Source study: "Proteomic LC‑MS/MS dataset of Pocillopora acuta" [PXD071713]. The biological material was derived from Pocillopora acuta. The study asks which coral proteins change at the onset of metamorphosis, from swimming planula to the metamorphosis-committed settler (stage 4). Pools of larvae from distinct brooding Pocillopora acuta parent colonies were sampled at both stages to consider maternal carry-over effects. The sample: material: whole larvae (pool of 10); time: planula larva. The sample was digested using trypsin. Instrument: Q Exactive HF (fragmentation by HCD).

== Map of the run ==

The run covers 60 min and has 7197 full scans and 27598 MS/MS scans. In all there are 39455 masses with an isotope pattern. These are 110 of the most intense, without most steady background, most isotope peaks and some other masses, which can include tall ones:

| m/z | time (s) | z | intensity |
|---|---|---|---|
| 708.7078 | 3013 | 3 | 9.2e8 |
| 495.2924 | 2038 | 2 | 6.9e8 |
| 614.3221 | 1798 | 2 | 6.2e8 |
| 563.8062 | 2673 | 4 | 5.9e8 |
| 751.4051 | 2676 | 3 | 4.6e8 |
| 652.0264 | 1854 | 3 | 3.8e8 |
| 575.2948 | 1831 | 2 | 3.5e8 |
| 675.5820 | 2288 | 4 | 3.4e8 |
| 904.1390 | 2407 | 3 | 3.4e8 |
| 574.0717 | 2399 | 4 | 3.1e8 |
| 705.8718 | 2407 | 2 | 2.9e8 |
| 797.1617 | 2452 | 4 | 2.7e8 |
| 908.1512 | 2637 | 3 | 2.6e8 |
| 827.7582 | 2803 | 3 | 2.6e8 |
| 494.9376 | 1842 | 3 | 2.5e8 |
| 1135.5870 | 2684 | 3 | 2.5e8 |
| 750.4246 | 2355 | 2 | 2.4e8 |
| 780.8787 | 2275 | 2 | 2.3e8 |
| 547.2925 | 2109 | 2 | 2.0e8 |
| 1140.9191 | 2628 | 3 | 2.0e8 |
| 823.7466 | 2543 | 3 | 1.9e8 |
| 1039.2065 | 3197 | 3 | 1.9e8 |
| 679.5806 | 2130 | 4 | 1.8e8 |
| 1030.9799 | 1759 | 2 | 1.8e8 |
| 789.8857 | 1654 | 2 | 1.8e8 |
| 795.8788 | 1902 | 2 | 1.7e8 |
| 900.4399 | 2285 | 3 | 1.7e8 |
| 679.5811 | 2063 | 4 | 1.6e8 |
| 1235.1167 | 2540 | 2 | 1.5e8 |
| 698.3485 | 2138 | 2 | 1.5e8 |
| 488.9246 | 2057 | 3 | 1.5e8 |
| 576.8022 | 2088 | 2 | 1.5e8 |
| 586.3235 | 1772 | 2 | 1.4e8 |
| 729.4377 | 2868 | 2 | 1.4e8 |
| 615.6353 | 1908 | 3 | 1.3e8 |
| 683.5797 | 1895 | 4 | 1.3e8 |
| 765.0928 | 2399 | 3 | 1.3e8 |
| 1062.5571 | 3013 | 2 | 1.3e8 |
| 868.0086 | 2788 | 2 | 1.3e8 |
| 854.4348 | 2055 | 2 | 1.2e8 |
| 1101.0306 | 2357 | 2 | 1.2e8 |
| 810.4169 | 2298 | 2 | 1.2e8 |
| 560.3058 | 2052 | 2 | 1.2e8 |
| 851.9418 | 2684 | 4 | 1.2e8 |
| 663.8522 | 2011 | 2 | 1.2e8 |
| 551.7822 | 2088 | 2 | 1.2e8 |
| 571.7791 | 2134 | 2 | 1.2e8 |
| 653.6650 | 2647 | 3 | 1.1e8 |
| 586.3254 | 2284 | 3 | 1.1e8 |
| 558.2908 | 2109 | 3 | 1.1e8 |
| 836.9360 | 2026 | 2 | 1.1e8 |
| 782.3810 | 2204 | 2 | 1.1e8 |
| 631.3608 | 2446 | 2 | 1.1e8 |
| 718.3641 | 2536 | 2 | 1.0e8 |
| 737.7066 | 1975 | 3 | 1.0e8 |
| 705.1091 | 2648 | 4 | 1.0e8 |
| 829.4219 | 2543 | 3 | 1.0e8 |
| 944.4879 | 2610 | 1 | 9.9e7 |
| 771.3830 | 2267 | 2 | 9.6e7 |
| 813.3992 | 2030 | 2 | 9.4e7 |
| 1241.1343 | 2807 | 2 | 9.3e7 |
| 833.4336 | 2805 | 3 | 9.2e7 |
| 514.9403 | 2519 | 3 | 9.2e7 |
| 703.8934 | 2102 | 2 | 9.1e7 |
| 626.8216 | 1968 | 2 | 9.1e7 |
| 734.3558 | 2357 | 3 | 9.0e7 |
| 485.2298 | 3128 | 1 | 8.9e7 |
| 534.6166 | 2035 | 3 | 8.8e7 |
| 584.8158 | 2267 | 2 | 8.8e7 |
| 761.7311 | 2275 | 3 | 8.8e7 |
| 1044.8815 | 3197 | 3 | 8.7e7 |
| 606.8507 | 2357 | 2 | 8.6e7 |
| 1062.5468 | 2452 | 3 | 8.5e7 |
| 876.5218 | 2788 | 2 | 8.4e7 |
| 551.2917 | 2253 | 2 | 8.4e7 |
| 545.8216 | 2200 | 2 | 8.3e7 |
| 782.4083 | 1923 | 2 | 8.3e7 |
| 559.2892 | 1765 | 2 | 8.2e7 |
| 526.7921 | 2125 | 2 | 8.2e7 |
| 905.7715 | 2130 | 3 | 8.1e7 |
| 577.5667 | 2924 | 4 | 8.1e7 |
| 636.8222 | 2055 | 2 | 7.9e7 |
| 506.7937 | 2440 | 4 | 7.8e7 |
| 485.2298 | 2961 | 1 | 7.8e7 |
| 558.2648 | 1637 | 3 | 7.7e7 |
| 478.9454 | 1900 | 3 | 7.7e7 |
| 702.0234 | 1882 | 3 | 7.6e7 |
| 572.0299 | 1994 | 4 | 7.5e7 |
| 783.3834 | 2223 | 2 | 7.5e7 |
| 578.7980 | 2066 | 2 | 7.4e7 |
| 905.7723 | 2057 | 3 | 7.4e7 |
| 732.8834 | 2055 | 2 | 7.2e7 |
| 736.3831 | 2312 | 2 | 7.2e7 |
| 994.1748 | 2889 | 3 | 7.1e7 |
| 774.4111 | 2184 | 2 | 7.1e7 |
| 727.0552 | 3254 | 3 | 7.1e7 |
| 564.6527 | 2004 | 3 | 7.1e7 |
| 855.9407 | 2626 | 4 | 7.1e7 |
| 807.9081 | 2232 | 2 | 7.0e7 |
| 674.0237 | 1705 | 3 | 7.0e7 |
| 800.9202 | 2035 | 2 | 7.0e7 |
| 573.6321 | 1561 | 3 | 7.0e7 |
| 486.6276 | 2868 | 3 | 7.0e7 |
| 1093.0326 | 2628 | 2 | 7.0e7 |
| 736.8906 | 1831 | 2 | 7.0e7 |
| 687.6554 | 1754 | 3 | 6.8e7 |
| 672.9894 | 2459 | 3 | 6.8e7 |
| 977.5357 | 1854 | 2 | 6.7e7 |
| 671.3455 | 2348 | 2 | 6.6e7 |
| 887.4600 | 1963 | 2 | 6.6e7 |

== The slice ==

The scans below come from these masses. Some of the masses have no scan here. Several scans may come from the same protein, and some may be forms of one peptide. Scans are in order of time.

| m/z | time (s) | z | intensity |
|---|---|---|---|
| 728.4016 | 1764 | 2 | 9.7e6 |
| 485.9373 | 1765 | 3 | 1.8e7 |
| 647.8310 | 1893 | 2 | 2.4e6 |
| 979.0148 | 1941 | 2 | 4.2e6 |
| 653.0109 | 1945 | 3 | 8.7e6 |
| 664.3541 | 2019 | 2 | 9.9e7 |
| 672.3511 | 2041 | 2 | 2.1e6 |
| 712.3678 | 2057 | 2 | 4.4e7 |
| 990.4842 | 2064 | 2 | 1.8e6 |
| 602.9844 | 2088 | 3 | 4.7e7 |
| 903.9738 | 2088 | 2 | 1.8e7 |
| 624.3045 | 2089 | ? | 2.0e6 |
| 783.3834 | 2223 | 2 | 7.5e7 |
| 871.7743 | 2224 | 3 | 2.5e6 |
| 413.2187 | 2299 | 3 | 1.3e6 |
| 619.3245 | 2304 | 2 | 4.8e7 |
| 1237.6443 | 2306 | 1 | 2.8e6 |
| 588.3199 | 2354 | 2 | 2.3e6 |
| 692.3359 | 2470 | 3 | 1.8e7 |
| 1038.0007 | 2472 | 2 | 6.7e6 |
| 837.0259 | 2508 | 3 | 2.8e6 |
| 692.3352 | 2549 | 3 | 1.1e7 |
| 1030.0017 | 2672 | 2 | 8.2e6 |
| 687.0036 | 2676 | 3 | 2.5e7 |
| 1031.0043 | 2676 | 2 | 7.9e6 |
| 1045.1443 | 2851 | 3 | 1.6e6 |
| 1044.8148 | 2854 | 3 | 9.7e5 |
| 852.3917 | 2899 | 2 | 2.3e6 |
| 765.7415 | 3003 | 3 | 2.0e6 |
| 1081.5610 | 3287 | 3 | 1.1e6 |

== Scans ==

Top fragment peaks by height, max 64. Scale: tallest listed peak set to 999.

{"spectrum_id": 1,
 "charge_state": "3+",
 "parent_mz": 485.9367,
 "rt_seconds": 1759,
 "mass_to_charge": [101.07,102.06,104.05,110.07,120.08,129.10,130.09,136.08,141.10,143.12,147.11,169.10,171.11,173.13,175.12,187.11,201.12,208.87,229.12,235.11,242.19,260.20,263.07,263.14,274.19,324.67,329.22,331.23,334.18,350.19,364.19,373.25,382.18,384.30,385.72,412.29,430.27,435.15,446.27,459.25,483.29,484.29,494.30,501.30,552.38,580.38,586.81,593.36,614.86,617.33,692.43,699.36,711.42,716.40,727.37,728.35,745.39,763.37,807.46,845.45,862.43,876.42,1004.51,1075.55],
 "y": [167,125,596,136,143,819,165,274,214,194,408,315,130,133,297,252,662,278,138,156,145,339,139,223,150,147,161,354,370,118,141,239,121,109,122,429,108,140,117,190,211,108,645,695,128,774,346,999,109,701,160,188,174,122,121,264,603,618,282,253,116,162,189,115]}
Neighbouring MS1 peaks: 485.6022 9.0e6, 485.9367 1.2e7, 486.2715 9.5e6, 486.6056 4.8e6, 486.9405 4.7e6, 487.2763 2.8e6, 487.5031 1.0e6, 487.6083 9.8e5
Fragment matches: 175.12: y1 +R | 274.19: y2 +V | 373.25: y3 +V | 617.33: y5 +DE | 745.39: y6 +Q | 876.42: y7 +M | 412.29: b4 | 580.38: b6 +PA | 711.42: b7 +M | 484.29: y4-H2O | 727.37: y6-H2O | 728.35: y6-NH3 | 364.19: y6-H2O²⁺ | 169.10: b2-NH3 | 141.10: b3-H2O²⁺ | 384.30: a4 | 552.38: a6 | 101.07: imm. Q | 102.06: imm. E | 104.05: imm. M
ID: KGLIPAMQDEVVR
Estimated confidence: almost certain
Source protein: EF-hand domain-containing protein (pdam_00003990, A0A3M6TE70, Pocillopora damicornis)
Probably co-isolated: KTVTAM[+15.9949]DVVYALK (3+), giving 147.11: y1 | 260.20: y2 | 329.22: b3 | 331.23: y3 | 430.27: b4 | 494.30: y4 | 501.30: b5 | 593.36: y5 | 692.43: y6 | 763.37: b7 | 807.46: y7 | 862.43: b8

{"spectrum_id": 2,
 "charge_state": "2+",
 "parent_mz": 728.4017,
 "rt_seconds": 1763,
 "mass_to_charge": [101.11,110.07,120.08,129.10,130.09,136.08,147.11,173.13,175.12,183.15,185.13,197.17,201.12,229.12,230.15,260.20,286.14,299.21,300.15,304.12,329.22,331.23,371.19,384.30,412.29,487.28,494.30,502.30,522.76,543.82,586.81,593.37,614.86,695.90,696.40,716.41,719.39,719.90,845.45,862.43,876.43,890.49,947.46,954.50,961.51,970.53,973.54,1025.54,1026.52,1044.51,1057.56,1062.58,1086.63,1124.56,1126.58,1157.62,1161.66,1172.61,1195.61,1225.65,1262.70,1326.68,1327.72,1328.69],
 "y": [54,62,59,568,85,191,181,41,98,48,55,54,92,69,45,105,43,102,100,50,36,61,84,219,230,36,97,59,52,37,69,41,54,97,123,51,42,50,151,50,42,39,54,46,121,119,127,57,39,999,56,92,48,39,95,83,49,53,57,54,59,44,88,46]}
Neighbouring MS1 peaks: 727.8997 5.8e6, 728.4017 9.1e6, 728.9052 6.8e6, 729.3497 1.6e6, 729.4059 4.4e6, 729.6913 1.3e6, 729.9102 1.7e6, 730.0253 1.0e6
Same neutral mass as scan 1, in a different charge state and at about the same time. Shared peaks include scan 1's b4, y1 and y7.
Fragment matches: 175.12: y1 +R | 502.30: y4 +EVV | 876.43: y7 +MQD | 947.46: y8 +A | 1044.51: y9 +P | 522.76: y9²⁺ | 1327.72: y12 +GLI | 299.21: b3 +KGL | 412.29: b4 +I | 954.50: b9 | 1026.52: y9-H2O | 101.11: a1 | 384.30: a4 | 719.39: precursor-H2O²⁺ | 719.90: precursor-NH3²⁺
ID: KGLIPAMQDEVVR
Estimated confidence: highly likely
Source protein: EF-hand domain-containing protein (pdam_00003990, A0A3M6TE70, Pocillopora damicornis)
Probably co-isolated: KTVTAM[+15.9949]DVVYALK (2+), giving 147.11: y1 | 230.15: b2 | 260.20: y2 | 329.22: b3 | 331.23: y3 | 494.30: y4 | 593.37: y5 | 862.43: b8 | 1025.54: y9 | 1124.56: b10 | 1126.58: y10 | 1195.61: b11 | 1225.65: y11

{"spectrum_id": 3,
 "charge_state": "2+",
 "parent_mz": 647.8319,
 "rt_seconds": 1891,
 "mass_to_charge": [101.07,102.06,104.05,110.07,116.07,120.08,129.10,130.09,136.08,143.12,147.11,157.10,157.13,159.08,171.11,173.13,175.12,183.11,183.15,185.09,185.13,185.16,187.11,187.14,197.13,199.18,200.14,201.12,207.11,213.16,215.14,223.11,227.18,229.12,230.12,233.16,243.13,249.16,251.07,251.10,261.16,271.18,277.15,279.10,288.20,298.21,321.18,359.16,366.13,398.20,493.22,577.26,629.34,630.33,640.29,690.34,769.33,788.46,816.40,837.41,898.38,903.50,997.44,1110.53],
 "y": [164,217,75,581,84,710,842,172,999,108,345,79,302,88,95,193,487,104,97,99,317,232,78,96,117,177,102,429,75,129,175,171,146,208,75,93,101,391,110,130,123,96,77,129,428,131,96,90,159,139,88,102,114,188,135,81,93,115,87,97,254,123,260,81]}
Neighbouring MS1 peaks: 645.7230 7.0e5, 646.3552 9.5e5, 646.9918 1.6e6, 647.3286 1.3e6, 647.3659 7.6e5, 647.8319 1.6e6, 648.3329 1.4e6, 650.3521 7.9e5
Fragment matches: 147.11: y1 +K | 321.18: y3 +SS | 493.22: y5 +GD | 640.29: y6 +F | 769.33: y7 +E | 898.38: y8 +E | 997.44: y9 +V | 1110.53: y10 +I | 185.13: b2 +AL | 298.21: b3 +I | 129.10: y1-H2O | 130.09: y1-NH3 | 157.13: a2 | 102.06: imm. E | 120.08: imm. F
ID: ALIVEEFGDSSK
Estimated confidence: almost certain
Source protein: Probable quinone oxidoreductase (pdam_00010262, A0A3M6TMK8, Pocillopora damicornis)

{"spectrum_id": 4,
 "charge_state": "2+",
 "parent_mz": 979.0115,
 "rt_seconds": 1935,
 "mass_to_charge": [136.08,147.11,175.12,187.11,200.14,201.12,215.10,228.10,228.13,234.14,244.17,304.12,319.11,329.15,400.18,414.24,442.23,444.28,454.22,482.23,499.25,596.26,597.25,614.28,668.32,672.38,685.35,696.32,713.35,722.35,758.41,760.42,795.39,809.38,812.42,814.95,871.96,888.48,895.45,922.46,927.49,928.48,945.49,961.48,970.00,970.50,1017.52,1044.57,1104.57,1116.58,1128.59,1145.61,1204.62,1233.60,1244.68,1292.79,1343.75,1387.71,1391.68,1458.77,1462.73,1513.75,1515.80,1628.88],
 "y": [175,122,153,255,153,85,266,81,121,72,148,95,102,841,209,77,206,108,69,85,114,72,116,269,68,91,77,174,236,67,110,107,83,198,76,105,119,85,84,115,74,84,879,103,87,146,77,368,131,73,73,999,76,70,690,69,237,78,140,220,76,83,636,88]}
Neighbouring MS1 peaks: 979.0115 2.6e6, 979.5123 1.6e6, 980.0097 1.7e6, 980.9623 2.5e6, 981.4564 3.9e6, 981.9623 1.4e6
Fragment matches: 147.11: y1 +K | 234.14: y2 +S | 444.28: y4 +PL | 760.42: y6 +C[+57.0215]R | 888.48: y7 +Q | 945.49: y8 +G | 1044.57: y9 +V | 1145.61: y10 +T | 1244.68: y11 +V | 1343.75: y12 +V | 672.38: y12²⁺ | 1458.77: y13 +D | 1515.80: y14 +G | 758.41: y14²⁺ | 1628.88: y15 +L | 814.95: y15²⁺ | 871.96: y16²⁺ +N | 215.10: b2 +DV | 329.15: b3 +N | 442.23: b4 +L | 499.25: b5 +G | 614.28: b6 +D | 713.35: b7 +V | 812.42: b8 +V | 1513.75: b14 | 927.49: y8-H2O | 928.48: y8-NH3 | 1128.59: y10-NH3 | 482.23: b5-NH3 | 596.26: b6-H2O | 597.25: b6-NH3 | 696.32: b7-NH3 | 795.39: b8-NH3 | 895.45: b9-H2O | 187.11: a2 | 414.24: a4 | 685.35: a7 | 970.00: precursor-H2O²⁺ | 970.50: precursor-NH3²⁺ | 200.14: NL-CO internal | 201.12: VT internal | 228.13: NL internal | 400.18: NLGD internal
ID: DVNLGDVVTVGQC[+57.0215]RPLSK
Estimated confidence: almost certain
Source protein: Small ribosomal subunit protein uS17 (pdam_00015892, A0A3M6UVM8, Pocillopora damicornis)

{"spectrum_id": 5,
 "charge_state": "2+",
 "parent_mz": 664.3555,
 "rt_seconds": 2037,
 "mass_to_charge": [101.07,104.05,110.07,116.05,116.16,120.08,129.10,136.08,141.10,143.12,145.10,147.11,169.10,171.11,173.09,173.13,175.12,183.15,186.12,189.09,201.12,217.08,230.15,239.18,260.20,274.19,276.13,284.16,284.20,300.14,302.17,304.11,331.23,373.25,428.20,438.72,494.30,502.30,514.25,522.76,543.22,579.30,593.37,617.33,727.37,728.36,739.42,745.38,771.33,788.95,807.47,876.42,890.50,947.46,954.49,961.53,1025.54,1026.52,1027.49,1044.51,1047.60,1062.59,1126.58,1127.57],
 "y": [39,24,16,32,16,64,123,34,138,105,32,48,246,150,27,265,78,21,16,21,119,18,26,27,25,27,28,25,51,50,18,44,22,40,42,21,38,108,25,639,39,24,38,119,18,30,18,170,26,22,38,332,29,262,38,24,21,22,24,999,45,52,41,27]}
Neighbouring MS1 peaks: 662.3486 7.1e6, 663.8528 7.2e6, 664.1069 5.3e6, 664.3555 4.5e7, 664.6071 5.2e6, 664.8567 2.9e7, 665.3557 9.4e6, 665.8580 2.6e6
Compared with scan 1, this peptide measures about 128.09 Da lighter. Shared peaks include that scan's y1, y2, y3, y5, y6 and y7. Moved by the same mass: scan 1's b4 to 284.20 (b3 here).
Fragment matches: 175.12: y1 +R | 274.19: y2 +V | 373.25: y3 +V | 502.30: y4 +E | 617.33: y5 +D | 745.38: y6 +Q | 876.42: y7 +M | 438.72: y7²⁺ | 947.46: y8 +A | 1044.51: y9 +P | 522.76: y9²⁺ | 579.30: y10²⁺ +I | 171.11: b2 +GL | 284.20: b3 +I | 727.37: y6-H2O | 728.36: y6-NH3 | 1027.49: y9-NH3 | 514.25: y9-NH3²⁺ | 143.12: a2 | 141.10: PA-CO internal | 169.10: PA internal | 300.14: PAM internal | 428.20: PAMQ internal | 543.22: PAMQD internal | 101.07: imm. Q | 104.05: imm. M
ID: GLIPAMQDEVVR
Estimated confidence: almost certain
Source protein: EF-hand domain-containing protein (pdam_00003990, A0A3M6TE70, Pocillopora damicornis)
Probably co-isolated: TVTAM[+15.9949]DVVYALK (2+), giving 147.11: y1 | 201.12: b2 | 260.20: y2 | 302.17: b3 | 331.23: y3 | 494.30: y4 | 593.37: y5 | 954.49: y8 | 1025.54: y9 | 1126.58: y10

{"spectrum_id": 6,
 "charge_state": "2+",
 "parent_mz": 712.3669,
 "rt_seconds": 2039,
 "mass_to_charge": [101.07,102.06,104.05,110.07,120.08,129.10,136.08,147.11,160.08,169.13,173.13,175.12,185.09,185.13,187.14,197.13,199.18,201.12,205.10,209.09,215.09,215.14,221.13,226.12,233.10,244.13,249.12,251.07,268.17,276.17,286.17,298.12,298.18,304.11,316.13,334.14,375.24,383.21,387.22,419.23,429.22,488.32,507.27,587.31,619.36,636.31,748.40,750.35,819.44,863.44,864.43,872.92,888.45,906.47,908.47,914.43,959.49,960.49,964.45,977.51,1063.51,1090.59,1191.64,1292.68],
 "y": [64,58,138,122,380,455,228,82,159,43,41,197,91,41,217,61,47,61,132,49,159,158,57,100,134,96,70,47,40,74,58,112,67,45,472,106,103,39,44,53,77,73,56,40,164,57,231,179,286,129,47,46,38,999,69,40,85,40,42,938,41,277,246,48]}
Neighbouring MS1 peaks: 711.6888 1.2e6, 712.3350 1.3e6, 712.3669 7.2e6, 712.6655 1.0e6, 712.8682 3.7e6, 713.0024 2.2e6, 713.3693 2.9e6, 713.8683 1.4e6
Fragment matches: 175.12: y1 +R | 276.17: y2 +T | 375.24: y3 +V | 488.32: y4 +I | 619.36: y5 +M | 748.40: y6 +E | 819.44: y7 +A | 906.47: y8 +S | 977.51: y9 +A | 1090.59: y10 +L | 1191.64: y11 +T | 1292.68: y12 +T | 233.10: b2 +MT | 334.14: b3 +T | 959.49: y9-H2O | 960.49: y9-NH3 | 215.09: b2-H2O | 316.13: b3-H2O | 429.22: b4-H2O | 205.10: a2 | 173.13: VT-CO internal | 185.13: LA internal | 187.14: TL-CO internal | 197.13: TL-H2O internal | 201.12: VT internal | 215.14: TL internal | 268.17: TLA-H2O internal | 286.17: TLA internal | 387.22: TTLA internal | 102.06: imm. E | 104.05: imm. M
ID: MTTLASAEMIVTR
Estimated confidence: almost certain
Source protein: EF-hand domain-containing protein (pdam_00003990, A0A3M6TE70, Pocillopora damicornis)

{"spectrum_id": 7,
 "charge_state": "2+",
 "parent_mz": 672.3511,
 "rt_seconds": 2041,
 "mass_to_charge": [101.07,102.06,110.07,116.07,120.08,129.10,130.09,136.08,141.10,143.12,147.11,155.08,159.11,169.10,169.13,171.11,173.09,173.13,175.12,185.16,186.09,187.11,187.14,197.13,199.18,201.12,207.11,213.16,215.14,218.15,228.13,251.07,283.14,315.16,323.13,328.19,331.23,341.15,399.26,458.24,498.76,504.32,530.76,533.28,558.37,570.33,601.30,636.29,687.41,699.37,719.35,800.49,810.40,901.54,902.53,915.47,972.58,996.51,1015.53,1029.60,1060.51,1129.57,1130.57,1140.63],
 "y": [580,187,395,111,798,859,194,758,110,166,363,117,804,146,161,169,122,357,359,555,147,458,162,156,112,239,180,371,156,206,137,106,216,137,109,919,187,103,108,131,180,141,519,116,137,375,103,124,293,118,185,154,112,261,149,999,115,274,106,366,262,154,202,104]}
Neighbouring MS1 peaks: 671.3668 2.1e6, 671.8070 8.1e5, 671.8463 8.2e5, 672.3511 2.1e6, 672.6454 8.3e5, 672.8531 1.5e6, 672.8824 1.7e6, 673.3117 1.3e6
Relative to scan 5, the neutral mass is about 15.99 Da heavier. Shared peaks include scan 5's b2 and y1. Moved by the same mass, divided by the ion's charge: that scan's y9 to 1060.51, y9²⁺ to 530.76.
Fragment matches: 175.12: y1 +R | 1060.51: y9 | 530.76: y9²⁺ | 171.11: b2 +GL | 996.51: y9-CH4SO | 498.76: y9-CH4SO²⁺ | 143.12: a2 | 101.07: imm. Q | 102.06: imm. E
ID: GLIPAM[+15.9949]QDEVVR
Estimated confidence: highly likely
Source protein: EF-hand domain-containing protein (pdam_00003990, A0A3M6TE70, Pocillopora damicornis)
Probably co-isolated: SVQGATLENILAK (2+), giving 147.11: y1 | 187.11: b2 | 218.15: y2 | 315.16: b3 | 331.23: y3 | 687.41: y6 | 800.49: y7 | 901.54: y8 | 972.58: y9 | 1029.60: y10

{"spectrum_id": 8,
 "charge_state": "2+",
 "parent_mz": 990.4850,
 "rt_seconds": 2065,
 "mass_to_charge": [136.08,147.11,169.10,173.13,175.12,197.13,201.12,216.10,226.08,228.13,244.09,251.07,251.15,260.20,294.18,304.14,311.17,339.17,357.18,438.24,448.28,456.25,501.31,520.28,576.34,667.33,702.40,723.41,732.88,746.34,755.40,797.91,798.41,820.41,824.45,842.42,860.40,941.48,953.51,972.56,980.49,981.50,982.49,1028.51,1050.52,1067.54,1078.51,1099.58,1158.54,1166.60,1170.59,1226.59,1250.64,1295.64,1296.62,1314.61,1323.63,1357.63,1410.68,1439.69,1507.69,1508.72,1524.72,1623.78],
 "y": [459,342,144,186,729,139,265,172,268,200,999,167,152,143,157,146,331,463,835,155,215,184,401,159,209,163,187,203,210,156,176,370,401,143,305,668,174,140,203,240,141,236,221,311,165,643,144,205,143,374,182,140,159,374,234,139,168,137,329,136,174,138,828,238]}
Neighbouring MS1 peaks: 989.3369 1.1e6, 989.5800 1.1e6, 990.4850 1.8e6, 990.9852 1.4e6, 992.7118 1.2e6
Fragment matches: 147.11: y1 +K | 260.20: y2 +I | 448.28: y4 +ST | 576.34: y5 +Q | 723.41: y6 +F | 824.45: y7 +T | 953.51: y8 +E | 1067.54: y9 +N | 1166.60: y10 +V | 1295.64: y11 +E | 1410.68: y12 +D | 1524.72: y13 +N | 1623.78: y14 +V | 244.09: b2 +EN | 357.18: b3 +L | 456.25: b4 +V | 1050.52: y9-NH3 | 1507.69: y13-NH3 | 226.08: b2-H2O | 339.17: b3-H2O | 438.24: b4-H2O | 216.10: a2 | 228.13: NL internal
ID: ENLVNDEVNETFQSTIK
Estimated confidence: almost certain
Source protein: Ferroptosis suppressor protein 1 (pdam_00022641, A0A3M6URE1, Pocillopora damicornis)

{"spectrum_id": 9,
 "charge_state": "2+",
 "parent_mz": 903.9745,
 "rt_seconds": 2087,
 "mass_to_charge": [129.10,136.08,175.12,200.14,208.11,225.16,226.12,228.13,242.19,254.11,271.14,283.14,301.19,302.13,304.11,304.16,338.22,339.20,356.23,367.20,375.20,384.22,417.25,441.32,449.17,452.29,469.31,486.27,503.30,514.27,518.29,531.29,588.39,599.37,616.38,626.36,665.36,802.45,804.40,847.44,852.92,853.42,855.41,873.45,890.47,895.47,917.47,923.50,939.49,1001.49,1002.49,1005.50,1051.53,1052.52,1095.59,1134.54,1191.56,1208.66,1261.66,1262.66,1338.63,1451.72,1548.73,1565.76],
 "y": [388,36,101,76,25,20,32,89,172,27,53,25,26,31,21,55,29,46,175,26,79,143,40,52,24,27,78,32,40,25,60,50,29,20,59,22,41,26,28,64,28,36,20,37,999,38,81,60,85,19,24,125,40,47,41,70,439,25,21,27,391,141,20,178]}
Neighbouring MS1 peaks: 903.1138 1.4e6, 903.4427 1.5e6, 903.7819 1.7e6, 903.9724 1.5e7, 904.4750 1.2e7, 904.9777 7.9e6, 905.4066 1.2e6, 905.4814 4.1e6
Fragment matches: 175.12: y1 +R | 304.16: y2 +E | 417.25: y3 +I | 518.29: y4 +T | 665.36: y5 +F | 890.47: y7 +PQ | 1005.50: y8 +D | 1134.54: y9 +E | 1191.56: y10 +G | 1338.63: y11 +F | 1451.72: y12 +L | 1565.76: y13 +N | 847.44: y14²⁺ +K | 242.19: b2 +LK | 356.23: b3 +N | 469.31: b4 +L | 616.38: b5 +F | 802.45: b7 +GE | 917.47: b8 +D | 873.45: y7-NH3 | 1548.73: y13-NH3 | 225.16: b2-NH3 | 338.22: b3-H2O | 339.20: b3-NH3 | 452.29: b4-NH3 | 441.32: a4 | 895.47: precursor-NH3²⁺ | 200.14: NL-CO internal | 226.12: PQ internal | 228.13: NL internal | 375.20: NLF internal | 449.17: FGED internal | 503.30: KNLF internal
ID: LKNLFGEDPQFTIER
Estimated confidence: almost certain
Source protein: EF-hand domain-containing protein (pdam_00003990, A0A3M6TE70, Pocillopora damicornis)

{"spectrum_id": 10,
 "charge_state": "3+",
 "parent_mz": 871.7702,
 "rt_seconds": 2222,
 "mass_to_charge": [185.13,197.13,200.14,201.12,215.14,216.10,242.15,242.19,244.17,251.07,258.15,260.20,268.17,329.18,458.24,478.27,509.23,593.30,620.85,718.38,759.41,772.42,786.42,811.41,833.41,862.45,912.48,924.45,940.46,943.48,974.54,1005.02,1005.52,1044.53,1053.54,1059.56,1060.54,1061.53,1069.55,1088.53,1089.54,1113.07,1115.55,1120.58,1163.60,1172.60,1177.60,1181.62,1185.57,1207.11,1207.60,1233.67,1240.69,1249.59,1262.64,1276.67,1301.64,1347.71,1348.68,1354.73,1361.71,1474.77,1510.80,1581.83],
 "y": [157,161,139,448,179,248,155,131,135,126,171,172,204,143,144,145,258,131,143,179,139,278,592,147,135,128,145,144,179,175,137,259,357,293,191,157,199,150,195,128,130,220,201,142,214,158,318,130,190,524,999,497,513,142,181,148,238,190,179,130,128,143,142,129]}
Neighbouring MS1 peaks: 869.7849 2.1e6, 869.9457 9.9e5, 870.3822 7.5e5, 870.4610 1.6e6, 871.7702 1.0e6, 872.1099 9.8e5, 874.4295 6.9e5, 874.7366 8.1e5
Fragment matches: 811.41: y7 | 940.46: y8 +E | 1053.54: y9 +I | 1181.62: y10 +K | 1510.80: y13 +SEL | 1581.83: y14 +A | 912.48: y16²⁺ +EL | 1005.02: y18²⁺ +GQ | 1069.55: y19²⁺ +E | 1113.07: y20²⁺ +S | 1163.60: y21²⁺ +T | 1207.11: y22²⁺ +S | 201.12: b2 +TV | 200.14: y2-H2O | 1060.54: y19-H2O²⁺ | 1005.52: y18²⁺ M+1 | 1207.60: y22²⁺ M+1
ID: TVSTSEGQELASELKIEYIETSAK
Estimated confidence: highly likely
Source protein: Small monomeric GTPase (pdam_00006645, A0A3M6TKM7, Pocillopora damicornis)

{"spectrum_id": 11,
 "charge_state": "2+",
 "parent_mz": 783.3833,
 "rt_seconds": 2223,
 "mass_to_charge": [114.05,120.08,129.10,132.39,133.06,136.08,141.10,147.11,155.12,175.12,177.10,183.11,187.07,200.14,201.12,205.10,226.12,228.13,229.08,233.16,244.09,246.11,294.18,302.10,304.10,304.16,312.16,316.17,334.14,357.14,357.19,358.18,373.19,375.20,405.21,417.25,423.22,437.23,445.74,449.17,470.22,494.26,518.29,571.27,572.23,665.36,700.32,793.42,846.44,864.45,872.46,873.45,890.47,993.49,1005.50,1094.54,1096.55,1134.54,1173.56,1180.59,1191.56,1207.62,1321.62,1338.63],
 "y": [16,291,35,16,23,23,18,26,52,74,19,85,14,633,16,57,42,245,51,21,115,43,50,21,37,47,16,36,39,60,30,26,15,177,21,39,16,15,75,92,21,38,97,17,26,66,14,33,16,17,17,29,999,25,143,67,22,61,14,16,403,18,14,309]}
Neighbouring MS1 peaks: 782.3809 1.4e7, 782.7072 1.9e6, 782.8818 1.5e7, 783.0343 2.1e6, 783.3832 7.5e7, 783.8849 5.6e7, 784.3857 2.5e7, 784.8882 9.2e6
Compared with scan 9, the neutral mass is about 241.18 Da lighter. The peaks in common include that scan's y3, y4, y5, y7, y8, y9, y10 and y11. Moved by the same mass: scan 9's b4 to 228.13 (b2 here), b5 to 375.20 (b3 here).
Fragment matches: 175.12: y1 +R | 304.16: y2 +E | 417.25: y3 +I | 518.29: y4 +T | 665.36: y5 +F | 793.42: y6 +Q | 890.47: y7 +P | 445.74: y7²⁺ | 1005.50: y8 +D | 1134.54: y9 +E | 1191.56: y10 +G | 1338.63: y11 +F | 228.13: b2 +NL | 375.20: b3 +F | 872.46: y7-H2O | 873.45: y7-NH3 | 437.23: y7-NH3²⁺ | 1173.56: y10-H2O | 357.19: b3-H2O | 200.14: a2 | 177.10: FG-CO internal | 187.07: GE internal | 205.10: FG internal | 226.12: PQ internal | 302.10: GED internal | 334.14: FGE internal | 373.19: PQF internal | 449.17: FGED internal | 120.08: imm. F
ID: NLFGEDPQFTIER
Estimated confidence: almost certain
Source protein: EF-hand domain-containing protein (pdam_00003990, A0A3M6TE70, Pocillopora damicornis)

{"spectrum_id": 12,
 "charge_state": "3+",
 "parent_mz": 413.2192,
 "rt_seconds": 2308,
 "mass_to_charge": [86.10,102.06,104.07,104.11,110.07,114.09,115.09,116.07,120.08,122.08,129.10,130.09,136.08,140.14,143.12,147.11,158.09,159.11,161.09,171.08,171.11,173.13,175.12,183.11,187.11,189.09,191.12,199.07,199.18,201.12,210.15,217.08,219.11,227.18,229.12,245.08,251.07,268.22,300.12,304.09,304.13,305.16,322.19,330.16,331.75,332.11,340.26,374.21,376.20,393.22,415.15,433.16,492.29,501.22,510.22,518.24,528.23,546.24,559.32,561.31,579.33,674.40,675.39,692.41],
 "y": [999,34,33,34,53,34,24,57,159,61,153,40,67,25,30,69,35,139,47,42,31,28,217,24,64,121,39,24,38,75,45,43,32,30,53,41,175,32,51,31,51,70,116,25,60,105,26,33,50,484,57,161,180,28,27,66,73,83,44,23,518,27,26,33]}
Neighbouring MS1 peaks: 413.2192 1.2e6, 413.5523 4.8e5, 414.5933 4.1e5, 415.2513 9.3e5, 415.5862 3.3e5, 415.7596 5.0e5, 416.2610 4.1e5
Fragment matches: 175.12: y1 +R | 322.19: y2 +F | 393.22: y3 +A | 492.29: y4 +V | 579.33: y5 +S | 692.41: y6 +L | 189.09: b2 +TS | 433.16: b4 +ED | 546.24: b5 +L | 158.09: y1-NH3 | 305.16: y2-NH3 | 376.20: y3-NH3 | 561.31: y5-H2O | 674.40: y6-H2O | 171.08: b2-H2O | 300.12: b3-H2O | 415.15: b4-H2O | 528.23: b5-H2O | 161.09: a2 | 518.24: a5 | 143.12: VA-CO internal | 159.11: SV-CO internal | 171.11: VA internal | 173.13: LS-CO internal | 183.11: LS-H2O internal | 187.11: SV internal | 191.12: AF-CO internal | 199.07: SE-H2O internal | 199.18: LL-CO internal | 201.12: LS internal | 217.08: SE internal | 219.11: AF internal | 227.18: LL internal | 229.12: DL internal | 245.08: ED internal | 332.11: SED internal | 86.10: imm. L/I | 102.06: imm. E | 120.08: imm. F
ID: TSEDLLSVAFR
Estimated confidence: almost certain
Source protein: EF-hand domain-containing protein (pdam_00003990, A0A3M6TE70, Pocillopora damicornis)

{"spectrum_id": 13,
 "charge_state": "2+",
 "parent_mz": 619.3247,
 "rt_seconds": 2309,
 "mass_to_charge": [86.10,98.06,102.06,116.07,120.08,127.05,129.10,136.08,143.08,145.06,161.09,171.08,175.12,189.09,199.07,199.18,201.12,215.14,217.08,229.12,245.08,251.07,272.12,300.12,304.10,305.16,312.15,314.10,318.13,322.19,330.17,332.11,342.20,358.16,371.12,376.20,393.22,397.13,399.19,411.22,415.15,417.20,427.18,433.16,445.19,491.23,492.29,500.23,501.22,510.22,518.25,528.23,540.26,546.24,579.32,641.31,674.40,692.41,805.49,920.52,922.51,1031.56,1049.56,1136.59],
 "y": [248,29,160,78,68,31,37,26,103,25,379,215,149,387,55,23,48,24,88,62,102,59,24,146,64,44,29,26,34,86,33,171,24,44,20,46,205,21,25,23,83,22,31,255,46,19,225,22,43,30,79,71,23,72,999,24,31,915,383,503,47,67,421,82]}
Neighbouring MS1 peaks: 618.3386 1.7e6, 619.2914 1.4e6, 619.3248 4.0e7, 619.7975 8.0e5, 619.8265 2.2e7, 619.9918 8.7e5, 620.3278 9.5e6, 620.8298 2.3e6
The same neutral mass as scan 12, in a different charge state and at about the same time. The peaks in common include that scan's b4, b5, y1, y2, y3, y4, y5 and y6.
Fragment matches: 175.12: y1 +R | 322.19: y2 +F | 393.22: y3 +A | 492.29: y4 +V | 579.32: y5 +S | 692.41: y6 +L | 805.49: y7 +L | 920.52: y8 +D | 1049.56: y9 +E | 1136.59: y10 +S | 189.09: b2 +TS | 318.13: b3 +E | 433.16: b4 +D | 546.24: b5 +L | 305.16: y2-NH3 | 376.20: y3-NH3 | 674.40: y6-H2O | 1031.56: y9-H2O | 171.08: b2-H2O | 300.12: b3-H2O | 415.15: b4-H2O | 528.23: b5-H2O | 641.31: b6-H2O | 161.09: a2 | 518.25: a5 | 199.07: SE-H2O internal | 201.12: LS internal | 217.08: SE internal | 229.12: DL internal | 245.08: ED internal | 314.10: SED-H2O internal | 332.11: SED internal | 342.20: DLL internal | 358.16: EDL internal | 445.19: SEDL internal | 86.10: imm. L/I | 102.06: imm. E | 120.08: imm. F
ID: TSEDLLSVAFR
Estimated confidence: almost certain
Source protein: EF-hand domain-containing protein (pdam_00003990, A0A3M6TE70, Pocillopora damicornis)

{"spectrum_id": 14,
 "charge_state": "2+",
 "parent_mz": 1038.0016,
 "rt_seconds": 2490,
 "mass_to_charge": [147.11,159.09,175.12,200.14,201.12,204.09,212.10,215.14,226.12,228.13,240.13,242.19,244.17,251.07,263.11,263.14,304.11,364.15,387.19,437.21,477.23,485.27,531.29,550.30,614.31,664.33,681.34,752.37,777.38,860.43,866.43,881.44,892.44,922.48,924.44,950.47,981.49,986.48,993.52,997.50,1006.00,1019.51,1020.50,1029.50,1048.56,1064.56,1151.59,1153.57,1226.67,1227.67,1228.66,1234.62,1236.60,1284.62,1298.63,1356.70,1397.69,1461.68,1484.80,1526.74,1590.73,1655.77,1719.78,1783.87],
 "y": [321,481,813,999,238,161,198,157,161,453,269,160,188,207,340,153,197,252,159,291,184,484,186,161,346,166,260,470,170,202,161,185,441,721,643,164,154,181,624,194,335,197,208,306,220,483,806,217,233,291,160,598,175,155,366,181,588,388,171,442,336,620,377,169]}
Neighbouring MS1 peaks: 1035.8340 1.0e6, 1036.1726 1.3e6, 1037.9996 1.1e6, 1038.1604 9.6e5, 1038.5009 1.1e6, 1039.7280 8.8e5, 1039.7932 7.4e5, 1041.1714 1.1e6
Fragment matches: 175.12: y1 +R | 437.21: y3 +FD | 550.30: y4 +L | 681.34: y5 +M | 752.37: y6 +A | 922.48: y8 +GL | 993.52: y9 +A | 1064.56: y10 +A | 1151.59: y11 +S | 1298.63: y12 +M[+15.9949] | 1461.68: y13 +Y | 1590.73: y14 +E | 1719.78: y15 +E | 924.44: y16²⁺ +K | 228.13: b2 +NI | 485.27: b4 +KE | 614.31: b5 +E | 777.38: b6 +Y | 1234.62: y12-CH4SO | 1397.69: y13-CH4SO | 1526.74: y14-CH4SO | 1655.77: y15-CH4SO | 1783.87: y16-CH4SO | 892.44: y16-CH4SO²⁺ | 200.14: a2 | 1006.00: precursor-CH4SO²⁺ | 1029.50: precursor-NH3²⁺ | 242.19: IK internal | 387.19: KEE internal
ID: NIKEEYM[+15.9949]SAAGLAMLFDR
Estimated confidence: almost certain
Source protein: EF-hand domain-containing protein (pdam_00003990, A0A3M6TE70, Pocillopora damicornis)

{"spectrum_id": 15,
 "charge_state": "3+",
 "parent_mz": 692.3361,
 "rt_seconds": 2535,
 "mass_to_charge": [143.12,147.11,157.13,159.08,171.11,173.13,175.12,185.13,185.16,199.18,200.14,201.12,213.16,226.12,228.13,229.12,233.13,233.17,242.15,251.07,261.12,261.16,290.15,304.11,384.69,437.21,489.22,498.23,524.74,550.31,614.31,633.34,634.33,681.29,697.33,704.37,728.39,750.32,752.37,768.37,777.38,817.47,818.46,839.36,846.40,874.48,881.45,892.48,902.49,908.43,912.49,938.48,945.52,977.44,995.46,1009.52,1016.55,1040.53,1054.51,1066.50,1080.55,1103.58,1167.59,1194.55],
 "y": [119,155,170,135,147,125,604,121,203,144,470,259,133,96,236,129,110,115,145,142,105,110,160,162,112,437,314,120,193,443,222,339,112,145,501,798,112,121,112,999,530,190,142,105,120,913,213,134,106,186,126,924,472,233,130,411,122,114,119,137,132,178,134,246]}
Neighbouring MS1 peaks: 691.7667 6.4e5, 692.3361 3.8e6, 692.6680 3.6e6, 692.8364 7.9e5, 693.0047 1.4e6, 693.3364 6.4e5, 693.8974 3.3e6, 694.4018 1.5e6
Same neutral mass as scan 14, at another charge. A modification may sit on another residue here, which would move the fragments between the two sites. Shared peaks include scan 14's b2, b5, b6, y1 and y3.
Fragment matches: 175.12: y1 +R | 290.15: y2 +D | 437.21: y3 +F | 697.33: y5 +M[+15.9949]L | 768.37: y6 +A | 384.69: y6²⁺ | 881.45: y7 +L | 938.48: y8 +G | 1009.52: y9 +A | 1080.55: y10 +A | 1167.59: y11 +S | 228.13: b2 +NI | 614.31: b5 +KEE | 777.38: b6 +Y | 908.43: b7 +M | 995.46: b8 +S | 498.23: b8²⁺ | 1066.50: b9 +A | 1194.55: b11 +AG | 633.34: y5-CH4SO | 704.37: y6-CH4SO | 874.48: y8-CH4SO | 945.52: y9-CH4SO | 1016.55: y10-CH4SO | 1103.58: y11-CH4SO | 977.44: b8-H2O | 489.22: b8-H2O²⁺ | 524.74: b9-H2O²⁺ | 200.14: a2 | 143.12: GL-CO internal | 157.13: LA-CO internal | 159.08: SA internal | 171.11: GL internal | 185.13: LA internal | 233.17: LF-CO internal | 242.15: AGL internal | 261.12: M[+15.9949]L internal | 261.16: LF internal
ID: NIKEEYMSAAGLAM[+15.9949]LFDR
Estimated confidence: highly likely
Close rivals: NIKEEYMSAAGLSMLFDR (less likely)
Source protein: EF-hand domain-containing protein (pdam_00003990, A0A3M6TE70, Pocillopora damicornis)

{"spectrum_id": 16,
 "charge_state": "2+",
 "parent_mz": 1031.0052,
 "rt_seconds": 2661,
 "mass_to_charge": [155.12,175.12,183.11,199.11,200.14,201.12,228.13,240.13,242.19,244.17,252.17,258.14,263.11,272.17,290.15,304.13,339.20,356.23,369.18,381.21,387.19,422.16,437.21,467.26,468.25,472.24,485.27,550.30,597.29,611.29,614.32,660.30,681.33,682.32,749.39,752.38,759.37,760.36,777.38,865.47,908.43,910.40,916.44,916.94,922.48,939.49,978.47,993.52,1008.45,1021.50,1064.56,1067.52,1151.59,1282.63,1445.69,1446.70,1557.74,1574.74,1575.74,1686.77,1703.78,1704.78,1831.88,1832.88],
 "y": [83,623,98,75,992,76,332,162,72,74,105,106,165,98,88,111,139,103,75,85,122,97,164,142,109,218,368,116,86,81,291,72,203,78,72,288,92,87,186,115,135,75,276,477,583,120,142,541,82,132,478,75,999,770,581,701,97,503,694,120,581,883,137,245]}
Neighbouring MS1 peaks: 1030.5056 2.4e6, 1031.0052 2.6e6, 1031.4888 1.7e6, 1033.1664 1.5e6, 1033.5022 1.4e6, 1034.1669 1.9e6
Fragment matches: 175.12: y1 +R | 290.15: y2 +D | 437.21: y3 +F | 550.30: y4 +L | 752.38: y6 +AM | 865.47: y7 +L | 922.48: y8 +G | 993.52: y9 +A | 1064.56: y10 +A | 1151.59: y11 +S | 1282.63: y12 +M | 1445.69: y13 +Y | 1574.74: y14 +E | 1703.78: y15 +E | 1831.88: y16 +K | 916.44: y16²⁺ | 228.13: b2 +NI | 356.23: b3 +K | 485.27: b4 +E | 614.32: b5 +E | 777.38: b6 +Y | 908.43: b7 +M | 339.20: b3-NH3 | 467.26: b4-H2O | 597.29: b5-NH3 | 759.37: b6-H2O | 760.36: b6-NH3 | 200.14: a2 | 749.39: a6 | 1021.50: precursor-NH3²⁺ | 240.13: KE-H2O internal | 242.19: IK internal | 258.14: KE internal | 263.11: FD internal | 369.18: KEE-H2O internal | 387.19: KEE internal | 422.16: EEY internal | 916.94: y16²⁺ M+1 | 1446.70: y13 M+1 | 1575.74: y14 M+1 | 1704.78: y15 M+1 | 1832.88: y16 M+1
ID: NIKEEYMSAAGLAMLFDR isolated at M+2
Estimated confidence: almost certain
Source protein: EF-hand domain-containing protein (pdam_00003990, A0A3M6TE70, Pocillopora damicornis)

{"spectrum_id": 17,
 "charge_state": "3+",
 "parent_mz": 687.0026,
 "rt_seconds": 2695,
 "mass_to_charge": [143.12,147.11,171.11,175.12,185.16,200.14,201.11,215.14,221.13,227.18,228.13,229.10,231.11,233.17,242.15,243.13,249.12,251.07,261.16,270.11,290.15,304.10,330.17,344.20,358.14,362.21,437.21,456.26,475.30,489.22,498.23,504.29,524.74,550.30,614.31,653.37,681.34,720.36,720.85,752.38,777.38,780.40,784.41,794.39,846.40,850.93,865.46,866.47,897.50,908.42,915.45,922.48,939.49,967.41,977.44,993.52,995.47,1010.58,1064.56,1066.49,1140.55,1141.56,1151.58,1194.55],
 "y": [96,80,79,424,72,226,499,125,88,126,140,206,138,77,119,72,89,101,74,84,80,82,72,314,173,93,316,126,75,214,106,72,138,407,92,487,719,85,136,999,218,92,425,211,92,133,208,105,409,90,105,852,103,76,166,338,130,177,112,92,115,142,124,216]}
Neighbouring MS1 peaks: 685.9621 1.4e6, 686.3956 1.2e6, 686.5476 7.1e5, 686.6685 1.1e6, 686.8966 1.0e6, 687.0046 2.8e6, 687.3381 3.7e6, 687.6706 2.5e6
Against scan 15, this peptide measures about 16.00 Da lighter. Shared peaks include scan 15's b6, b7, b8²⁺, b9, b11, y1, y2 and y3. Shifted by that mass: that scan's y5 to 681.34, y6 to 752.38, y7 to 865.46, y8 to 922.48, y9 to 993.52.
Fragment matches: 175.12: y1 +R | 290.15: y2 +D | 437.21: y3 +F | 550.30: y4 +L | 681.34: y5 +M | 752.38: y6 +A | 865.46: y7 +L | 922.48: y8 +G | 993.52: y9 +A | 1064.56: y10 +A | 1151.58: y11 +S | 228.13: b2 +NI | 614.31: b5 +KEE | 777.38: b6 +Y | 908.42: b7 +M | 498.23: b8²⁺ +S | 1066.49: b9 +A | 1194.55: b11 +AG | 977.44: b8-H2O | 489.22: b8-H2O²⁺ | 524.74: b9-H2O²⁺ | 200.14: a2 | 143.12: GL-CO internal | 171.11: GL internal | 233.17: LF-CO internal | 242.15: AGL internal | 261.16: LF internal
ID: NIKEEYMSAAGLAMLFDR
Estimated confidence: almost certain
Source protein: EF-hand domain-containing protein (pdam_00003990, A0A3M6TE70, Pocillopora damicornis)

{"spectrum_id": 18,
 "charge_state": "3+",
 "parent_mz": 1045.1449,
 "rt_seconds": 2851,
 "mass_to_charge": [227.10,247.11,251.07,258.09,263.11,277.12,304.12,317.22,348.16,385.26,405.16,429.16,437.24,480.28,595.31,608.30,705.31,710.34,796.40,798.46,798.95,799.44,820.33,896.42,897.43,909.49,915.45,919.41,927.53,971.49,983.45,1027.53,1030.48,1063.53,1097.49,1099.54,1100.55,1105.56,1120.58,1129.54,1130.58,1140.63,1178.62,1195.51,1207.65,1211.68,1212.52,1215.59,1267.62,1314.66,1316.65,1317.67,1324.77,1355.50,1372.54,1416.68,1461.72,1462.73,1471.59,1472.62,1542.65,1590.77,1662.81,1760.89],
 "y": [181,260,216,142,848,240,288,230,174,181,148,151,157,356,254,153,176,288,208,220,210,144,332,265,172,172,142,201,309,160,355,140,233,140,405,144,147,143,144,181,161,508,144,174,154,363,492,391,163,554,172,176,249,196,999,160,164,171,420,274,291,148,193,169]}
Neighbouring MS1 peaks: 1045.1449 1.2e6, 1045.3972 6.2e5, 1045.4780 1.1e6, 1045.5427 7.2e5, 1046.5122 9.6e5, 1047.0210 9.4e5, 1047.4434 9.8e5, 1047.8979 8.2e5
Fragment matches: 317.22: y3 +GIK | 480.28: y4 +Y | 595.31: y5 +D | 710.34: y6 +D | 896.42: y7 +W | 983.45: y8 +S | 1097.49: y9 +N | 1212.52: y10 +D | 1372.54: y11 +C[+57.0215] | 1542.65: y13 +AV | 1215.59: b11 | 608.30: b11²⁺ | 1314.66: b12 +V | 1461.72: b13 +F | 1590.77: b14 +E | 1760.89: b16 +AV | 348.16: FEA internal | 429.16: PESD internal | 437.24: PLPE internal | 705.31: PESDYL internal | 1462.73: b13 M+1
ID: GKPLPESDYLDVFEAVC[+57.0215]DNSWDDYGIK isolated at M+1
Estimated confidence: almost certain
Source protein: DUF3456 domain-containing protein (pdam_00014154, A0A3M6TN10, Pocillopora damicornis)

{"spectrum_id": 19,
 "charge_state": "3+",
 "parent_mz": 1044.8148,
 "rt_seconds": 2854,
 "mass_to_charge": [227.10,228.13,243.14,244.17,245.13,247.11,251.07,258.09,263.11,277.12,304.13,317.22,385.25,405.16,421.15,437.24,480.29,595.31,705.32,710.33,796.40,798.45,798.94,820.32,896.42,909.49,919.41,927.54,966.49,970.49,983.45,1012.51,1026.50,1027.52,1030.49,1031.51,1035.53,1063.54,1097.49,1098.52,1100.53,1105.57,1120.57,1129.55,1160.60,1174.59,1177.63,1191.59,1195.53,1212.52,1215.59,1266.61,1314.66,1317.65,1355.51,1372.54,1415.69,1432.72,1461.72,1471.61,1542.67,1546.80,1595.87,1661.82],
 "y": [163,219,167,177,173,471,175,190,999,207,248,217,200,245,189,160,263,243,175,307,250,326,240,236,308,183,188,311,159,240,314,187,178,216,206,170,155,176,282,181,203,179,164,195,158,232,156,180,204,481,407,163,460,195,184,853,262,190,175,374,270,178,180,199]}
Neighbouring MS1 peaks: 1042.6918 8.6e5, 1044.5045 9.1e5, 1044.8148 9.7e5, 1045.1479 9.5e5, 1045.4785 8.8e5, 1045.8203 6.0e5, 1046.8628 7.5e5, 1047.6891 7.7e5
Fragment matches: 317.22: y3 +GIK | 480.29: y4 +Y | 595.31: y5 +D | 710.33: y6 +D | 896.42: y7 +W | 983.45: y8 +S | 1097.49: y9 +N | 1212.52: y10 +D | 1372.54: y11 +C[+57.0215] | 1471.61: y12 +V | 1542.67: y13 +A | 1215.59: b11 | 1314.66: b12 +V | 1461.72: b13 +F | 1661.82: b15 +EA | 1355.51: y11-NH3
ID: GKPLPESDYLDVFEAVC[+57.0215]DNSWDDYGIK
Estimated confidence: almost certain
Source protein: DUF3456 domain-containing protein (pdam_00014154, A0A3M6TN10, Pocillopora damicornis)

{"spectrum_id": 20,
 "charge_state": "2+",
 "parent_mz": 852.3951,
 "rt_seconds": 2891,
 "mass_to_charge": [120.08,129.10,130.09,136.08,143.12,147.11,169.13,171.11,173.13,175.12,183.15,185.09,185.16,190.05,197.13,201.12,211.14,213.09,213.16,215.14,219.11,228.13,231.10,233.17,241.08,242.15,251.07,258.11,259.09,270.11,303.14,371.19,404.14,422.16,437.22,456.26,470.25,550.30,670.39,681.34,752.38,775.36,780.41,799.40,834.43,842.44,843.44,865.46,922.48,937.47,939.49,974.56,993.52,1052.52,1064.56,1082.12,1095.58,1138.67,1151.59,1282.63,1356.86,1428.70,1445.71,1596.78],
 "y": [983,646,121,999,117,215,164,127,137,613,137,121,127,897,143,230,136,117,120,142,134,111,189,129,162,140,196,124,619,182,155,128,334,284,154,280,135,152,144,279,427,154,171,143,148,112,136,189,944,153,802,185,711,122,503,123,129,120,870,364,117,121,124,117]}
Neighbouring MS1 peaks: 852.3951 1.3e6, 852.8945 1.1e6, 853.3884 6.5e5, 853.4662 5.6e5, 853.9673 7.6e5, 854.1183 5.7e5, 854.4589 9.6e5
Compared with scan 17, this peptide measures about 355.21 Da lighter. The peaks in common include scan 17's y4, y5, y6, y7, y8, y9, y10 and y11. Shifted by that mass: that scan's b6 to 422.16 (b3 here).
Fragment matches: 175.12: y1 +R | 437.22: y3 +FD | 550.30: y4 +L | 681.34: y5 +M | 752.38: y6 +A | 865.46: y7 +L | 922.48: y8 +G | 993.52: y9 +A | 1064.56: y10 +A | 1151.59: y11 +S | 1282.63: y12 +M | 1445.71: y13 +Y | 259.09: b2 +EE | 422.16: b3 +Y | 241.08: b2-H2O | 404.14: b3-H2O | 231.10: a2 | 143.12: GL-CO internal | 171.11: GL internal | 242.15: AGL internal | 120.08: imm. F | 136.08: imm. Y
ID: EEYMSAAGLAMLFDR
Estimated confidence: more likely than not
Close rivals: EEYMSAAGIAMLFDR (less likely)
Source protein: EF-hand domain-containing protein (pdam_00003990, A0A3M6TE70, Pocillopora damicornis)

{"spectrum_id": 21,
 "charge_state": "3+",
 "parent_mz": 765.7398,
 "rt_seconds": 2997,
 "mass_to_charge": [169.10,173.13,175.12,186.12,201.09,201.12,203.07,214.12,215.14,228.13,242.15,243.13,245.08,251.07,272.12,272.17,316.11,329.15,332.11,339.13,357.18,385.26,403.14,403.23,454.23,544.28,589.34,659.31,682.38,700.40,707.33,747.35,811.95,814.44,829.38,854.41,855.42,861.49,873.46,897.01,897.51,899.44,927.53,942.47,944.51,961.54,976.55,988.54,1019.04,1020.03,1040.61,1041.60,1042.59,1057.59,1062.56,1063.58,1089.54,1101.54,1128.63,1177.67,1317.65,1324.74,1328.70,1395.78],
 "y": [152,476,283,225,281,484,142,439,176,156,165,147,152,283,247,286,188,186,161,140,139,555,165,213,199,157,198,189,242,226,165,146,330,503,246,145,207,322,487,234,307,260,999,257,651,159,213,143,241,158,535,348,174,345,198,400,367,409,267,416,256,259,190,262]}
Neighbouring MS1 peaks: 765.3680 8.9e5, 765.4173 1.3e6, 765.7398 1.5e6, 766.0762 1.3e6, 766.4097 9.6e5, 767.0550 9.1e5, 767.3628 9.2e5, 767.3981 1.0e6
Fragment matches: none made
ID: unknown

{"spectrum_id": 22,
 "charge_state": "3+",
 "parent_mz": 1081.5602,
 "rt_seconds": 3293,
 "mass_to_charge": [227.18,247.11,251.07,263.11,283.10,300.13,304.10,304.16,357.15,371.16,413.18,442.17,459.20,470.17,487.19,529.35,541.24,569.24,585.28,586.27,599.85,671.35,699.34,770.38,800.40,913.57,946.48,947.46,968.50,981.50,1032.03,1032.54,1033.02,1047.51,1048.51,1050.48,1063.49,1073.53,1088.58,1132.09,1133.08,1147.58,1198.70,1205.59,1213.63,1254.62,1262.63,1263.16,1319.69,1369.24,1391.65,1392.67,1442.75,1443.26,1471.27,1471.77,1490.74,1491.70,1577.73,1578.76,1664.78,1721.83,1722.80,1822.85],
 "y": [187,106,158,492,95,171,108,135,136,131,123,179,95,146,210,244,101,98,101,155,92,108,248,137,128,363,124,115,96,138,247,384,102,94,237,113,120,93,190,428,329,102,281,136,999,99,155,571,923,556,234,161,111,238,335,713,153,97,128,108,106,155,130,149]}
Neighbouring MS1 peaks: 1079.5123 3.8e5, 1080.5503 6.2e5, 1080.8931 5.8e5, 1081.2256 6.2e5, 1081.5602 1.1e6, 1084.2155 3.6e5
Fragment matches: 529.35: y4 | 913.57: y7 +LRD | 1198.70: y10 +LGD | 599.85: y10²⁺ | 981.50: y17²⁺ | 1032.03: y18²⁺ +T | 1088.58: y19²⁺ +I | 1132.09: y20²⁺ +S | 1213.63: y21²⁺ +Y | 1263.16: y22²⁺ +V | 1319.69: y23²⁺ +L | 1369.24: y24²⁺ +V | 1442.75: y25²⁺ +F | 1471.27: y26²⁺ +G | 300.13: b3 +NGQ | 357.15: b4 +G | 1254.62: y22-NH3²⁺ | 283.10: b3-NH3 | 487.19: b5-NH3 | 585.28: b6-H2O | 586.27: b6-NH3 | 699.34: b7-NH3 | 1047.51: b10-H2O | 1048.51: b10-NH3 | 1262.63: b12-NH3 | 227.18: IL internal | 304.16: GFV internal | 1032.54: y18²⁺ M+1 | 1443.26: y25²⁺ M+1 | 1471.77: y26²⁺ M+1
ID: NGQGFVLVYSITAQSTFNDLGDLRDQILR isolated at M+2
Estimated confidence: highly likely
Source protein: small monomeric GTPase (pdam_00020066, A0A3M6UCR4, Pocillopora damicornis)

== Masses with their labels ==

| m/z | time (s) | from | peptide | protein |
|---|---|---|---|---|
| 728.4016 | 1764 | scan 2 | KGLIPAMQDEVVR | EF-hand domain-containing protein (A0A3M6TE70) |
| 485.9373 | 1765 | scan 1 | KGLIPAMQDEVVR | EF-hand domain-containing protein (A0A3M6TE70) |
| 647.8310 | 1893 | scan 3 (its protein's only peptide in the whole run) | ALIVEEFGDSSK | Probable quinone oxidoreductase (A0A3M6TMK8) (rests on one peptide) |
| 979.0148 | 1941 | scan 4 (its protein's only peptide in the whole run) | DVNLGDVVTVGQC[+57.0215]RPLSK | Small ribosomal subunit protein uS17 (A0A3M6UVM8) (rests on one peptide) |
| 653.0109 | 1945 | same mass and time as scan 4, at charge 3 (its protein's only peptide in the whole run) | DVNLGDVVTVGQC[+57.0215]RPLSK | Small ribosomal subunit protein uS17 (A0A3M6UVM8) (rests on one peptide) |
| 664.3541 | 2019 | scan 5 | GLIPAMQDEVVR | EF-hand domain-containing protein (A0A3M6TE70) |
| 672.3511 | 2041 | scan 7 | GLIPAM[+15.9949]QDEVVR | EF-hand domain-containing protein (A0A3M6TE70) |
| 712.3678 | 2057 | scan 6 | MTTLASAEMIVTR | EF-hand domain-containing protein (A0A3M6TE70) |
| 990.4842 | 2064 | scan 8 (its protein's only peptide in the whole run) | ENLVNDEVNETFQSTIK | Ferroptosis suppressor protein 1 (A0A3M6URE1) (rests on one peptide) |
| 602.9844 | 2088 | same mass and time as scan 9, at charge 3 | LKNLFGEDPQFTIER | EF-hand domain-containing protein (A0A3M6TE70) |
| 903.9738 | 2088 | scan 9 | LKNLFGEDPQFTIER | EF-hand domain-containing protein (A0A3M6TE70) |
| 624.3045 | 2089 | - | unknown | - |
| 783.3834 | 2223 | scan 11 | NLFGEDPQFTIER | EF-hand domain-containing protein (A0A3M6TE70) |
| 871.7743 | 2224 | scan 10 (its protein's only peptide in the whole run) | TVSTSEGQELASELKIEYIETSAK | Small monomeric GTPase (A0A3M6TKM7) (rests on one peptide) |
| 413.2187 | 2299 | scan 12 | TSEDLLSVAFR | EF-hand domain-containing protein (A0A3M6TE70) |
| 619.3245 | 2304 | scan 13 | TSEDLLSVAFR | EF-hand domain-containing protein (A0A3M6TE70) |
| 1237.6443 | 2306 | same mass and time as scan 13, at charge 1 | TSEDLLSVAFR | EF-hand domain-containing protein (A0A3M6TE70) |
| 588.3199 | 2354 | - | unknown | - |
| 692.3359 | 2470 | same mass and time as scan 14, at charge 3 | NIKEEYM[+15.9949]SAAGLAMLFDR | EF-hand domain-containing protein (A0A3M6TE70) |
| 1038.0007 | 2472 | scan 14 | NIKEEYM[+15.9949]SAAGLAMLFDR | EF-hand domain-containing protein (A0A3M6TE70) |
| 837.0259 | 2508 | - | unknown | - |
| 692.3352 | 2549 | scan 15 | NIKEEYMSAAGLAM[+15.9949]LFDR | EF-hand domain-containing protein (A0A3M6TE70) |
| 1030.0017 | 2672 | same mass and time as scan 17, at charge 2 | NIKEEYMSAAGLAMLFDR | EF-hand domain-containing protein (A0A3M6TE70) |
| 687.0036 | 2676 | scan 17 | NIKEEYMSAAGLAMLFDR | EF-hand domain-containing protein (A0A3M6TE70) |
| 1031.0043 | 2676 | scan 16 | NIKEEYMSAAGLAMLFDR isolated at M+2 | EF-hand domain-containing protein (A0A3M6TE70) |
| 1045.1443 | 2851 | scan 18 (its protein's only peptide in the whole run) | GKPLPESDYLDVFEAVC[+57.0215]DNSWDDYGIK isolated at M+1 | DUF3456 domain-containing protein (A0A3M6TN10) (rests on one peptide) |
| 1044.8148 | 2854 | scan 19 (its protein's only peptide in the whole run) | GKPLPESDYLDVFEAVC[+57.0215]DNSWDDYGIK | DUF3456 domain-containing protein (A0A3M6TN10) (rests on one peptide) |
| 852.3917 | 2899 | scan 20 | EEYMSAAGLAMLFDR (I or L uncertain) | EF-hand domain-containing protein (A0A3M6TE70) |
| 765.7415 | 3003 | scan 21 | unknown | - |
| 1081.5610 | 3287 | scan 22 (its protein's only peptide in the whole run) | NGQGFVLVYSITAQSTFNDLGDLRDQILR isolated at M+2 | small monomeric GTPase (A0A3M6UCR4) (rests on one peptide) |

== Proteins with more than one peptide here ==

- Scans 1, 2, 5, 6, 7, 9, 11, 12, 13, 14, 15, 16, 17 and 20: 8 peptides of EF-hand domain-containing protein (pdam_00003990, A0A3M6TE70, Pocillopora damicornis). These scans cover residues 386-413, 428-445 and 551-574 of its 583 residues.